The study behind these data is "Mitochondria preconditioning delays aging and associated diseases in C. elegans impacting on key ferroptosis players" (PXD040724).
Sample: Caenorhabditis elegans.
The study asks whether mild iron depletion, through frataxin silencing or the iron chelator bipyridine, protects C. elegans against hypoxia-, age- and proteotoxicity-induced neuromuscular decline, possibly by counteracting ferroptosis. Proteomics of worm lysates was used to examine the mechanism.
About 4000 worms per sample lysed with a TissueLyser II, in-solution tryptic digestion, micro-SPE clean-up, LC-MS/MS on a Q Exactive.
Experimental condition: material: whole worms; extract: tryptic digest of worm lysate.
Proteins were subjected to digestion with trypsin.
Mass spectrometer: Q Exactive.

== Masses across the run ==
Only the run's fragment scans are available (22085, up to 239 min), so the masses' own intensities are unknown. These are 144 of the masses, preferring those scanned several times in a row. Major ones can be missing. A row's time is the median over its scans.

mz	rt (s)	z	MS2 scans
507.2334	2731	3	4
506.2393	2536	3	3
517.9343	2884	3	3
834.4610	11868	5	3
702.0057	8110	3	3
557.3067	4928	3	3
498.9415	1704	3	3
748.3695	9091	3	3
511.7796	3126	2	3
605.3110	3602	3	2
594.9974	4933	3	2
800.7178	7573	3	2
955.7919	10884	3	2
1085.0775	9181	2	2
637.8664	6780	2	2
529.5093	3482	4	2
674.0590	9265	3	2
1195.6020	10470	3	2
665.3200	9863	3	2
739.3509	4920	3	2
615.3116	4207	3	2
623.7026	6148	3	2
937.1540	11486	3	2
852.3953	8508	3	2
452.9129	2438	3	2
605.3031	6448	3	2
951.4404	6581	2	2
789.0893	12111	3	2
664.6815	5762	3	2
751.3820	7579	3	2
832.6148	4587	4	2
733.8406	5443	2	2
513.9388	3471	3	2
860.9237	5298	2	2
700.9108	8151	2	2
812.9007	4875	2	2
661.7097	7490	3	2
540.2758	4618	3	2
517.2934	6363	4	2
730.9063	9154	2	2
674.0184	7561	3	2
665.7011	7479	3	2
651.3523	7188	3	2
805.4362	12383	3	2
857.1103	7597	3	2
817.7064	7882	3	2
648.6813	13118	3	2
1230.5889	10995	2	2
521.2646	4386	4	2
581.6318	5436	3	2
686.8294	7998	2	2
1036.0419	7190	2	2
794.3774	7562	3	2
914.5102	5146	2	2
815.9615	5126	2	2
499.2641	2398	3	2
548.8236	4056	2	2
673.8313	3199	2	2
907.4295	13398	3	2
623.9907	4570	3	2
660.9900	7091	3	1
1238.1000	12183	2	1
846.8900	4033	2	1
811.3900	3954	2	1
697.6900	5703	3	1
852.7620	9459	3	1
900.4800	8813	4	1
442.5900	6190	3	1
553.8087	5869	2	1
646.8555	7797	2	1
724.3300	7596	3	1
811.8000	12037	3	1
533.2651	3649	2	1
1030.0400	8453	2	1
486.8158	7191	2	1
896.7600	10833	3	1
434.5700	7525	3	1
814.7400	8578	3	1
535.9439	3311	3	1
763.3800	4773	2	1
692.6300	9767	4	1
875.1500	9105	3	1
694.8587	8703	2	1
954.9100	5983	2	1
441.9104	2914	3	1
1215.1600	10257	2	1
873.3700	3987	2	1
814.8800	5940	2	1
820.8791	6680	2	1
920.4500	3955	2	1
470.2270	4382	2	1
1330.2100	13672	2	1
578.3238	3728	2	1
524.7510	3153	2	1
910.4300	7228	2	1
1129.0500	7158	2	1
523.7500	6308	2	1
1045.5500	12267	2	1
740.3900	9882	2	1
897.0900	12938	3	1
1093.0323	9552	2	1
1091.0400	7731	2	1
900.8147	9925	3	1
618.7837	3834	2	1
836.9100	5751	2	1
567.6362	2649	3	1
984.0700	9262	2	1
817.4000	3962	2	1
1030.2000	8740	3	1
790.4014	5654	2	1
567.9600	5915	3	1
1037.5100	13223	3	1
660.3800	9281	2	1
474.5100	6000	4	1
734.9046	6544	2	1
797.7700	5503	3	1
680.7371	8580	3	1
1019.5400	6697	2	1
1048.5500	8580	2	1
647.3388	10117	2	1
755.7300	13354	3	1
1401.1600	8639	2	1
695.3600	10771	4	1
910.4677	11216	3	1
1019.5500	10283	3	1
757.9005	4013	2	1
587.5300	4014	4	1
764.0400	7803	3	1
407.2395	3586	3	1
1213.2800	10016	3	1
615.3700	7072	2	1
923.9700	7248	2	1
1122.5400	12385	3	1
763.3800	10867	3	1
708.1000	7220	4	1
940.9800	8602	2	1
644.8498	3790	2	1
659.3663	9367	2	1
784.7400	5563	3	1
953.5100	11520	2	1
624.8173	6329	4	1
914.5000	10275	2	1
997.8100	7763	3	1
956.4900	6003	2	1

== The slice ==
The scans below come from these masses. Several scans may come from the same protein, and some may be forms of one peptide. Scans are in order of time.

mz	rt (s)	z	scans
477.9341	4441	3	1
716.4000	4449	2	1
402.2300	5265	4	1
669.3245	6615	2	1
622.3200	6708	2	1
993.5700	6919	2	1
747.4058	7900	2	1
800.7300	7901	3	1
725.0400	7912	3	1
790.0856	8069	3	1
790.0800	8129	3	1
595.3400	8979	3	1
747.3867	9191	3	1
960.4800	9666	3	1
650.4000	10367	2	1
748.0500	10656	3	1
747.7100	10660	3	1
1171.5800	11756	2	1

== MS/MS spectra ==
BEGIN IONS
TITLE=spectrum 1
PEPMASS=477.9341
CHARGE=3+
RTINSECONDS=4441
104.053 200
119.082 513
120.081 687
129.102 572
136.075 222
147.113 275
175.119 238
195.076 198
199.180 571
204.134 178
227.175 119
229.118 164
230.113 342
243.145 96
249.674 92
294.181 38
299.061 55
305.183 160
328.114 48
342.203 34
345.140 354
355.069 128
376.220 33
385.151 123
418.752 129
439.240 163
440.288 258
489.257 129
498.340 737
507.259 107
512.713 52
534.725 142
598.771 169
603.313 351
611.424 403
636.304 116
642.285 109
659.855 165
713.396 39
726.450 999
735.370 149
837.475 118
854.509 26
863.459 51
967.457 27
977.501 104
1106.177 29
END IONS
Fragment assignments:
147.113 → y1
204.134 → y2
305.183 → y3
376.220 → y4
507.259 → y5
636.304 → y6
735.370 → y7
863.459 → y8
977.501 → y9
489.257 → y9 2+
603.313 → y11 2+
659.855 → y12 2+
227.175 → b2
342.203 → b3
129.102 → y1-H2O
199.180 → a2
230.113 → int(ATG)
104.053 → immonium M
Interpretation: IIDINKVEMATGK (99%)
Source protein: Probable mitochondrial import inner membrane translocase subunit tin-44 (tin-44, O02161)

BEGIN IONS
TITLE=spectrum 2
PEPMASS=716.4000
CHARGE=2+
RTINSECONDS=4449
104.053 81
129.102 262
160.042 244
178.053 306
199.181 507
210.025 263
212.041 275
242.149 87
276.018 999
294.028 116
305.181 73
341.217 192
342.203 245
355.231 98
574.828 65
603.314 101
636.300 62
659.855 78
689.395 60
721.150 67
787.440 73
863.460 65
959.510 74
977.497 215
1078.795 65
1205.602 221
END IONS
Same neutral mass as scan 1, in a different charge state and at about the same time. The peaks in common include that scan's b3, y3, y6, y8, y9, y11 2+ and y12 2+.
Fragment assignments:
305.181 → y3
636.300 → y6
863.460 → y8
977.497 → y9
1205.602 → y11
603.314 → y11 2+
659.855 → y12 2+
342.203 → b3
129.102 → y1-H2O
959.510 → y9-H2O
199.181 → a2
104.053 → immonium M
Interpretation: IIDINKVEMATGK (99%)
Source protein: Probable mitochondrial import inner membrane translocase subunit tin-44 (tin-44, O02161)

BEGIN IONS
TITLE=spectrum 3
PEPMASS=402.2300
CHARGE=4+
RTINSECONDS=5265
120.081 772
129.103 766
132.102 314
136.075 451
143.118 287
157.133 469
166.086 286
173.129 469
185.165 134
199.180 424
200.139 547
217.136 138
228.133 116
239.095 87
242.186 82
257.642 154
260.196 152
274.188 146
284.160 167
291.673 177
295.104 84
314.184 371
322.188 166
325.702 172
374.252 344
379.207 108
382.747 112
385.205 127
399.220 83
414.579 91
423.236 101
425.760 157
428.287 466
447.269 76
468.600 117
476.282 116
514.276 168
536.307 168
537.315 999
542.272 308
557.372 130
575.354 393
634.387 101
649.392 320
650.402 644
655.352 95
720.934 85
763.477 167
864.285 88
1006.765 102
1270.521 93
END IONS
Fragment assignments:
374.252 → y3
537.315 → y4
650.402 → y5
325.702 → y5 2+
763.477 → y6
425.760 → y7 2+
476.282 → y8 2+
322.188 → b3
379.207 → b4
542.272 → b5
655.352 → b6
157.133 → a2
514.276 → a5
136.075 → immonium Y
Interpretation: ALHGYLTSLLYAKR (90%)
Source protein: Proteasome subunit beta (pbs-7, P90868)

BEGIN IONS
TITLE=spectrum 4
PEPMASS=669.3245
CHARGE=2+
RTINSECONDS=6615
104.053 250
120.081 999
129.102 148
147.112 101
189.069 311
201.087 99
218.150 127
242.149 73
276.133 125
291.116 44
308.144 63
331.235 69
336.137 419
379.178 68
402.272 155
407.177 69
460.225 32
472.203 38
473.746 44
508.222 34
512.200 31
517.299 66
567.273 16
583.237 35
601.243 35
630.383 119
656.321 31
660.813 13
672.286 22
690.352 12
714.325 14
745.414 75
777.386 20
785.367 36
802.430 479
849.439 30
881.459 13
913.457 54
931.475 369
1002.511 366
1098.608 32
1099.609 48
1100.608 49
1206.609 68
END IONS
Fragment assignments:
147.112 → y1
218.150 → y2
331.235 → y3
402.272 → y4
517.299 → y5
630.383 → y6
745.414 → y7
802.430 → y8
931.475 → y9
1002.511 → y10
1206.609 → y12
189.069 → b2
336.137 → b3
407.177 → b4
129.102 → y1-H2O
913.457 → y9-H2O
308.144 → a3
379.178 → a4
660.813 → p-NH3 2+
201.087 → int(AE)
276.133 → int(GFA)
104.053 → immonium M
120.081 → immonium F
Interpretation: MGFAEGDLDALAK (99%)
Source protein: Probable glutathione S-transferase 7 (gst-7, P91253)

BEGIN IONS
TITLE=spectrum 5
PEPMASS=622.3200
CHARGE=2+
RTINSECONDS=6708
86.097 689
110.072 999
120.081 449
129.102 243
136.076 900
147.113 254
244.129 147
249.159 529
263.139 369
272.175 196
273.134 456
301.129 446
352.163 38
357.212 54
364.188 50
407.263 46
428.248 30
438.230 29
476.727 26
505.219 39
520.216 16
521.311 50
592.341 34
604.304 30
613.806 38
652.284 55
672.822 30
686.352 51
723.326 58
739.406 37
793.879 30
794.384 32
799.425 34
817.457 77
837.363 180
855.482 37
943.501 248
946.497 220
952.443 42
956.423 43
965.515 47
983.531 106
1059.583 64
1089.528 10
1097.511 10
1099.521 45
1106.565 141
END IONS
Fragment assignments:
147.113 → y1
407.263 → y3
521.311 → y4
592.341 → y5
739.406 → y6
943.501 → y8
1106.565 → y9
301.129 → b2
505.219 → b4
652.284 → b5
723.326 → b6
837.363 → b7
1097.511 → b9
129.102 → y1-H2O
1089.528 → y9-NH3
273.134 → a2
613.806 → p-NH3 2+
352.163 → int(GFF)
86.097 → immonium L/I
110.072 → immonium H
120.081 → immonium F
136.076 → immonium Y
Interpretation: HYGFFANFLK (99%)
Source protein: Probable glutathione S-transferase 7 (gst-7, P91253)

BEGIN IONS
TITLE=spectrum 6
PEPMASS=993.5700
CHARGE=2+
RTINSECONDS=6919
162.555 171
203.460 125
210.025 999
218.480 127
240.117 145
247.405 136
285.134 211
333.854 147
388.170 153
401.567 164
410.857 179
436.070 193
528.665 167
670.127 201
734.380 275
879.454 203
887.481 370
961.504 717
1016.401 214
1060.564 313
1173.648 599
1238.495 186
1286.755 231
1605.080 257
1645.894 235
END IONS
Fragment assignments:
734.380 → y8
961.504 → y10
1060.564 → y11
1173.648 → y12
1286.755 → y13
1645.894 → y16
887.481 → y17 2+
Interpretation: LVKEETLLVNIGSLSTGGR (90%)
Source protein: protein-synthesizing GTPase (eif-2gamma, Q95XR0)

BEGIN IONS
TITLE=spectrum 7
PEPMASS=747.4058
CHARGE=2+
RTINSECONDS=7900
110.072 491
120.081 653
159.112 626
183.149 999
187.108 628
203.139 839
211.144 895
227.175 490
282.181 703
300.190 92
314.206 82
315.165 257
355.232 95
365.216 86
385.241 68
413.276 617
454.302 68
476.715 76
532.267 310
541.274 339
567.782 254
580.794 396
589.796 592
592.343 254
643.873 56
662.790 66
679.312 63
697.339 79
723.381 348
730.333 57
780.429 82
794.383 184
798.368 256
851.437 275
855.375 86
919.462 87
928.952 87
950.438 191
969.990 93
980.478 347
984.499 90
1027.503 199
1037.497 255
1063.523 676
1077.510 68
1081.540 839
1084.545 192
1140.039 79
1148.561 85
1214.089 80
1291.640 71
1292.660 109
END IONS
Fragment assignments:
203.139 → y2
413.276 → y4
227.175 → b2
592.343 → b5
723.381 → b6
851.437 → b7
980.478 → b8
1081.540 → b9
541.274 → b9 2+
589.796 → b10 2+
1063.523 → b9-H2O
532.267 → b9-H2O 2+
580.794 → b10-H2O 2+
183.149 → int(PL-CO)
211.144 → int(PL)
282.181 → int(PLA)
110.072 → immonium H
Interpretation: LLEVHMQETPLAL (99%)
Source protein: Probable mitochondrial import inner membrane translocase subunit tin-44 (tin-44, O02161)

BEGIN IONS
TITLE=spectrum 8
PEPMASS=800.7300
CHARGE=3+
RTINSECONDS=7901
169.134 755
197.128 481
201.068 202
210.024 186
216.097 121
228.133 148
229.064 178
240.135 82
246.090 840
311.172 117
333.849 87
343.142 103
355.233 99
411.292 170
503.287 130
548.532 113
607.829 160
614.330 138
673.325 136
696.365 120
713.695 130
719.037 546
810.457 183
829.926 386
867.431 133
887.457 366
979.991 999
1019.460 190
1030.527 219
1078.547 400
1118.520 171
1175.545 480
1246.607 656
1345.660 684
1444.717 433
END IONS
Fragment assignments:
503.287 → y4
1019.460 → y8
1118.520 → y9
1175.545 → y10
1345.660 → y12
673.325 → y12 2+
1444.717 → y13
829.926 → y15 2+
979.991 → y17 2+
719.037 → y19 3+
246.090 → b2
343.142 → b3
614.330 → y5-H2O
229.064 → b2-NH3
169.134 → int(PV-CO)
197.128 → int(PV)
216.097 → int(NT)
228.133 → int(VAG)
311.172 → int(NPV)
Interpretation: MNPVWNTLVVAGVEEEEKNNK (99%)
Source protein: Proteasome subunit beta (pbs-7, P90868)

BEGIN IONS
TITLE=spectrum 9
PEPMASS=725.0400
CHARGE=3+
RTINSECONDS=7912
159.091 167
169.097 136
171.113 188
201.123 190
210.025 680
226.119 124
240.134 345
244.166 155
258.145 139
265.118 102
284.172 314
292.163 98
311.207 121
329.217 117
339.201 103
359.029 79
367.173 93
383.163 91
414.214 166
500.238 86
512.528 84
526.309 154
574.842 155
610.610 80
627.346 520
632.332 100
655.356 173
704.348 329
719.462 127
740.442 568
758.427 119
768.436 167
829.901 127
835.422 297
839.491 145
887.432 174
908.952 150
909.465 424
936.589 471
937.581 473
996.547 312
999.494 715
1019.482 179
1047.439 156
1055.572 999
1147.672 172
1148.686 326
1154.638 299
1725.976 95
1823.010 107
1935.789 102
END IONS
Fragment assignments:
284.172 → y2
627.346 → y5
839.491 → y7
1055.572 → y9
1154.638 → y10
835.422 → y15 2+
908.952 → y16 2+
171.113 → b2
258.145 → b3
1019.482 → b10
240.134 → b3-H2O
339.201 → b4-H2O
Interpretation: IGSVFSGQNEVSEVLTEIHK (99%)
Source protein: Probable mitochondrial import inner membrane translocase subunit tin-44 (tin-44, O02161)

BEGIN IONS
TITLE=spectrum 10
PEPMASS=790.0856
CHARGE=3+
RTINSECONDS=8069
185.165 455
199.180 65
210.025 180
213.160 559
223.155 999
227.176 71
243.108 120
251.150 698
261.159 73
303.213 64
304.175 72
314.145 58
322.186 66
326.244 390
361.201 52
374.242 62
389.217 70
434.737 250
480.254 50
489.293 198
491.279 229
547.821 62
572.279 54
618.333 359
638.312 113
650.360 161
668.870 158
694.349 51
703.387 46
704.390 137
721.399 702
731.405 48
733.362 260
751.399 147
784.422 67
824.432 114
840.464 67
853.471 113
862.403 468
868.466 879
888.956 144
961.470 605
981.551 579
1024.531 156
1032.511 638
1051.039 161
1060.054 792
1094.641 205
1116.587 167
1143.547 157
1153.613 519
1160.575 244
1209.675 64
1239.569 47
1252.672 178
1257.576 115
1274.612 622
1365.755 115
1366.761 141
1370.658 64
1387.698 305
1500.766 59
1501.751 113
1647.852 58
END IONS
Fragment assignments:
303.213 → y2
489.293 → y3
618.333 → y4
733.362 → y5
862.403 → y6
961.470 → y7
1032.511 → y8
1160.575 → y9
1274.612 → y10
1387.698 → y11
694.349 → y11 2+
1500.766 → y12
1647.852 → y13
824.432 → y13 2+
251.150 → b2
322.186 → b3
480.254 → b5
650.360 → b7
721.399 → b8
361.201 → b8 2+
868.466 → b9
434.737 → b9 2+
981.551 → b10
491.279 → b10 2+
1094.641 → b11
547.821 → b11 2+
668.870 → b13 2+
704.390 → b14 2+
1143.547 → y9-NH3
572.279 → y9-NH3 2+
1257.576 → y10-NH3
1370.658 → y11-NH3
1051.039 → y19-NH3 2+
304.175 → b3-H2O
703.387 → b8-H2O
223.155 → a2
199.180 → int(LL-CO)
227.176 → int(LL)
243.108 → int(NQ)
261.159 → int(FL)
314.145 → int(NQA)
374.242 → int(FLL)
389.217 → int(LGAF)
Interpretation: HIATGLGAFLLNQAVEDEWRK (99%)
Source protein: Proteasome subunit beta (pbs-7, P90868)

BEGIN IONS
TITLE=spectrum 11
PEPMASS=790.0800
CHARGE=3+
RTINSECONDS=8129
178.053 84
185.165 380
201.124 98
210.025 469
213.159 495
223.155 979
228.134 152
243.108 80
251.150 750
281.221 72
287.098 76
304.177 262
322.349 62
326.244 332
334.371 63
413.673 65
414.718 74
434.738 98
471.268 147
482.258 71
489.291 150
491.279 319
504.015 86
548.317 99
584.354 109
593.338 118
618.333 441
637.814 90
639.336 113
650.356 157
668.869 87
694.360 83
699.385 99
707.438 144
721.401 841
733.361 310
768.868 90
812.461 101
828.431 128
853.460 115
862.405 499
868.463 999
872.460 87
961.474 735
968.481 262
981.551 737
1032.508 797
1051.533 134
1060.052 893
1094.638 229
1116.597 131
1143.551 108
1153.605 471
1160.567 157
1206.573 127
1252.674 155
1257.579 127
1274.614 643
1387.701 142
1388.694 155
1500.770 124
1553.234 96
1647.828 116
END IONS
Same precursor as scan 10. Recurring here: that scan's y7, y8, y9, y10, y11, y11 2+, y12 and y13.
Fragment assignments:
489.291 → y3
618.333 → y4
733.361 → y5
862.405 → y6
961.474 → y7
1032.508 → y8
1160.567 → y9
1274.614 → y10
637.814 → y10 2+
1387.701 → y11
694.360 → y11 2+
1500.770 → y12
1647.828 → y13
251.150 → b2
593.338 → b6
650.356 → b7
721.401 → b8
868.463 → b9
434.738 → b9 2+
981.551 → b10
491.279 → b10 2+
1094.638 → b11
668.869 → b13 2+
1143.551 → y9-NH3
1257.579 → y10-NH3
304.177 → b3-H2O
223.155 → a2
228.134 → int(LN)
243.108 → int(NQ)
1388.694 → y11 isotope
Interpretation: HIATGLGAFLLNQAVEDEWRK (90%)
Source protein: Proteasome subunit beta (pbs-7, P90868)

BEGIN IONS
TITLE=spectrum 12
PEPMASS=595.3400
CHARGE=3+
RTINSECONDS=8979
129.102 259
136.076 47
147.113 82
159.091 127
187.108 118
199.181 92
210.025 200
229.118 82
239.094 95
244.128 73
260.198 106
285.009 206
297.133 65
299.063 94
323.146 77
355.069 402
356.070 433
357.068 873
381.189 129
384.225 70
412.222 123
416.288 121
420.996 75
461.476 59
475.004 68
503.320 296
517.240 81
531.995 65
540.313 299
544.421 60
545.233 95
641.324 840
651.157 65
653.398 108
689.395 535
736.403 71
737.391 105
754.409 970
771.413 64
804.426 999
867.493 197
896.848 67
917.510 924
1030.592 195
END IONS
Fragment assignments:
147.113 → y1
260.198 → y2
416.288 → y4
503.320 → y5
689.395 → y6
804.426 → y7
917.510 → y8
1030.592 → y9
641.324 → b6
754.409 → b7
867.493 → b8
129.102 → y1-H2O
736.403 → b7-H2O
737.391 → b7-NH3
187.108 → a2
229.118 → int(LD)
244.128 → int(SGV)
412.222 → int(PSNI)
159.091 → immonium W
Interpretation: DVKPSNILLDWSGVIK (99%)
Source protein: Dual specificity mitogen-activated protein kinase kinase mek-1 (mek-1, Q21307)

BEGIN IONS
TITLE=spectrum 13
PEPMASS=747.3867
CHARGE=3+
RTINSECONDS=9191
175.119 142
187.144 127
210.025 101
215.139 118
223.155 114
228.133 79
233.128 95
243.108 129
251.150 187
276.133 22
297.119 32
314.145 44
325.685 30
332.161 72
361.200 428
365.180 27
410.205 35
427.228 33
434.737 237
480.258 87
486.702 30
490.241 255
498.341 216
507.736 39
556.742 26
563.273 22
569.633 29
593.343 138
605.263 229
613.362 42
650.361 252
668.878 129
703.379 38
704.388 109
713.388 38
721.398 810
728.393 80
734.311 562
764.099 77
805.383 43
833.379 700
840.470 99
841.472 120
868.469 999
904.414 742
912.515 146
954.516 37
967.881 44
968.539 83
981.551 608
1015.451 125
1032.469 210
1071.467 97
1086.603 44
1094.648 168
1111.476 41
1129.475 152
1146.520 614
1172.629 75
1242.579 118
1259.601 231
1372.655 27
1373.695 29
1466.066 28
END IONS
Relative to scan 11, this peptide measures about 128.08 Da lighter. Shared peaks include that scan's b6, b7, b8, b9, b9 2+, b10, b11 and b13 2+. Moved by the same mass: scan 11's y4 to 490.241 (y3 here), y6 to 734.311 (y5 here), y7 to 833.379 (y6 here), y8 to 904.414 (y7 here), y9 to 1032.469 (y8 here).
Fragment assignments:
175.119 → y1
361.200 → y2
490.241 → y3
605.263 → y4
734.311 → y5
833.379 → y6
904.414 → y7
1032.469 → y8
1146.520 → y9
1259.601 → y10
251.150 → b2
480.258 → b5
593.343 → b6
650.361 → b7
325.685 → b7 2+
721.398 → b8
868.469 → b9
434.737 → b9 2+
981.551 → b10
1094.648 → b11
668.878 → b13 2+
704.388 → b14 2+
1015.451 → y8-NH3
507.736 → y8-H2O 2+
1129.475 → y9-NH3
1242.579 → y10-NH3
703.379 → b8-H2O
223.155 → a2
840.470 → a9
228.133 → int(LN)
243.108 → int(NQ)
276.133 → int(GAF)
314.145 → int(NQA)
427.228 → int(LNQA)
Interpretation: HIATGLGAFLLNQAVEDEWR (99%)
Source protein: Proteasome subunit beta (pbs-7, P90868)

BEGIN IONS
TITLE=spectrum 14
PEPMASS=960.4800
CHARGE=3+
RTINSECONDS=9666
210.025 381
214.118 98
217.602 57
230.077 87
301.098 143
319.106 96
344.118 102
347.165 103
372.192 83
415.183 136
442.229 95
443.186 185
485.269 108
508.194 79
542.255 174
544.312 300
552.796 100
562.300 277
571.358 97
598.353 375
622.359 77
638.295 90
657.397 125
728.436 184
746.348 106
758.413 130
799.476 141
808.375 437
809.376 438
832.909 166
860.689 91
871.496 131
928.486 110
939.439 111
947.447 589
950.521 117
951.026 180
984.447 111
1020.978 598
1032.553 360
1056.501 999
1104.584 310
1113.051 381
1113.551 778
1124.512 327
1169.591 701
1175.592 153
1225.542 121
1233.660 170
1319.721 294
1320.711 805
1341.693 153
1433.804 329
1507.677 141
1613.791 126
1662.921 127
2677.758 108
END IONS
Fragment assignments:
758.413 → y6
871.496 → y7
1341.693 → y10
832.909 → y13 2+
947.447 → y16 2+
1020.978 → y17 2+
1056.501 → y18 2+
1113.051 → y19 2+
1169.591 → y20 2+
214.118 → b2
443.186 → b4
542.255 → b5
230.077 → int(GGD)
344.118 → int(NDN)
442.229 → int(DNVL)
1113.551 → y19 2+ isotope
Interpretation: VNDNVLIAFGGDHADFHWLQNVIER (90%)
Source protein: Proteasome subunit beta (pbs-7, P90868)

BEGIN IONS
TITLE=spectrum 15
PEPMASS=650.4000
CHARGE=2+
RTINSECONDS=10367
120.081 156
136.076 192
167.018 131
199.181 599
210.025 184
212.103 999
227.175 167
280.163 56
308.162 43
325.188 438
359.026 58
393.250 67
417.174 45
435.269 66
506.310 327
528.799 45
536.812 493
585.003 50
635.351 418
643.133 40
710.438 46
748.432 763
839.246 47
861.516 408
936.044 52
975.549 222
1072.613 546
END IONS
Fragment assignments:
435.269 → y3
506.310 → y4
635.351 → y5
748.432 → y6
861.516 → y7
975.549 → y8
1072.613 → y9
536.812 → y9 2+
227.175 → b2
199.181 → a2
212.103 → int(PN)
325.188 → int(IPN)
120.081 → immonium F
Interpretation: IIPNILEAFIR selected as M+1 (99%)
Source protein: Probable mitochondrial import inner membrane translocase subunit tin-44 (tin-44, O02161)

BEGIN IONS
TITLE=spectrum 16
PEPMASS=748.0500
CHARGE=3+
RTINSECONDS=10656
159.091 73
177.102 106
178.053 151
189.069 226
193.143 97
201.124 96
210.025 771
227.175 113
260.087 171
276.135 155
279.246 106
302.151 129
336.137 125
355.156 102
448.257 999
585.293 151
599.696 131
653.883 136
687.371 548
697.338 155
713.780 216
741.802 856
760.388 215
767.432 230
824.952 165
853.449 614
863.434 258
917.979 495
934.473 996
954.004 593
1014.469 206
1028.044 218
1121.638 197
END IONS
Fragment assignments:
448.257 → y4
1121.638 → y10
767.432 → y14 2+
824.952 → y15 2+
853.449 → y16 2+
917.979 → y17 2+
189.069 → b2
336.137 → b3
276.135 → int(GFA)
302.151 → int(PGF)
Interpretation: MGFAEGDLDALAKDVFLPGFK selected as M+1 (90%)
Source protein: Probable glutathione S-transferase 7 (gst-7, P91253)

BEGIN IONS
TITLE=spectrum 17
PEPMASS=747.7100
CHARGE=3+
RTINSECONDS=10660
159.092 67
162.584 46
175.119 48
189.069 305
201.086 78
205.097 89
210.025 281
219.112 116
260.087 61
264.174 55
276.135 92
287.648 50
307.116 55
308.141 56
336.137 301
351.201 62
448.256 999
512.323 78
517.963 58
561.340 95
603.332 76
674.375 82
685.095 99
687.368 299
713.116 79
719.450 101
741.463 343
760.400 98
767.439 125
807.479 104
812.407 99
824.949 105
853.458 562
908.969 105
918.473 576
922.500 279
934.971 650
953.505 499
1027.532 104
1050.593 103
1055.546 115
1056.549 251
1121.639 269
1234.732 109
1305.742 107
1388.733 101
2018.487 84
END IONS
Against scan 4, the neutral mass is about 903.47 Da heavier. Shared peaks include scan 4's b2 and b3. Shifted by that mass: scan 4's y1 to 1050.593 (y9 here), y2 to 1121.639 (y10 here), y3 to 1234.732 (y11 here), y4 to 1305.742 (y12 here).
Fragment assignments:
351.201 → y3
448.256 → y4
561.340 → y5
807.479 → y7
922.500 → y8
1050.593 → y9
1121.639 → y10
1234.732 → y11
1305.742 → y12
767.439 → y14 2+
824.949 → y15 2+
853.458 → y16 2+
953.505 → y18 2+
1055.546 → y20 2+
189.069 → b2
336.137 → b3
908.969 → y17-H2O 2+
308.141 → a3
201.086 → int(AE)
205.097 → int(GF)
219.112 → int(FA)
276.135 → int(GFA)
Interpretation: MGFAEGDLDALAKDVFLPGFK (99%)
Source protein: Probable glutathione S-transferase 7 (gst-7, P91253)

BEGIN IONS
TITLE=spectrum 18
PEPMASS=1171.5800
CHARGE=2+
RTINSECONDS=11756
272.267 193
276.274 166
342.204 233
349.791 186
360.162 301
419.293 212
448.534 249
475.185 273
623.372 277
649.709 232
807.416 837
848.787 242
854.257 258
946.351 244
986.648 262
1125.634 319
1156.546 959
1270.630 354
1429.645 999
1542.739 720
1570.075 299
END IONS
Fragment assignments:
807.416 → y6
1156.546 → y9
1429.645 → y11
1542.739 → y12
360.162 → int(LMD)
475.185 → int(MDLD)
Interpretation: ILMDLDVIC[Carbamidomethyl]LSFDC[Carbamidomethyl]PYIVR (60%)
Source protein: Dual specificity mitogen-activated protein kinase kinase mek-1 (mek-1, Q21307), if the peptide is right

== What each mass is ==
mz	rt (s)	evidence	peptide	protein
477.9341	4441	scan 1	IIDINKVEMATGK	tin-44
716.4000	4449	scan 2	IIDINKVEMATGK	tin-44
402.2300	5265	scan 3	ALHGYLTSLLYAKR	pbs-7
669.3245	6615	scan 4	MGFAEGDLDALAK	gst-7
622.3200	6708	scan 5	HYGFFANFLK	gst-7
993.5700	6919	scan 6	LVKEETLLVNIGSLSTGGR	eif-2gamma
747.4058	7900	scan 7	LLEVHMQETPLAL	tin-44
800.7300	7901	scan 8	MNPVWNTLVVAGVEEEEKNNK	pbs-7
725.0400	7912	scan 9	IGSVFSGQNEVSEVLTEIHK	tin-44
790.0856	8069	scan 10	HIATGLGAFLLNQAVEDEWRK	pbs-7
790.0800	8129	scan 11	HIATGLGAFLLNQAVEDEWRK	pbs-7
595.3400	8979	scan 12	DVKPSNILLDWSGVIK	mek-1
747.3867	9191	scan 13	HIATGLGAFLLNQAVEDEWR	pbs-7
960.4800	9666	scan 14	VNDNVLIAFGGDHADFHWLQNVIER	pbs-7
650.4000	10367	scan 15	IIPNILEAFIR selected as M+1	tin-44
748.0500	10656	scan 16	MGFAEGDLDALAKDVFLPGFK selected as M+1	gst-7
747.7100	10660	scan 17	MGFAEGDLDALAKDVFLPGFK	gst-7
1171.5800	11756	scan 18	ILMDLDVIC[Carbamidomethyl]LSFDC[Carbamidomethyl]PYIVR (uncertain)	mek-1, if the peptide is right

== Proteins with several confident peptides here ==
- Scans 1, 2, 7, 9 and 15: 4 peptides of Probable mitochondrial import inner membrane translocase subunit tin-44 (tin-44, O02161). These scans cover residues 258-277, 295-305, 342-354 and 413-425 of its 425 residues.
- Scans 3, 8, 10, 11, 13 and 14: 5 peptides of Proteasome subunit beta (pbs-7, P90868). These scans cover residues 54-78, 94-107, 110-130 and 151-171 of its 236 residues.
- Scans 4, 5, 16 and 17: 3 peptides of Probable glutathione S-transferase 7 (gst-7, P91253). These scans cover residues 110-130 and 132-141 of its 206 residues.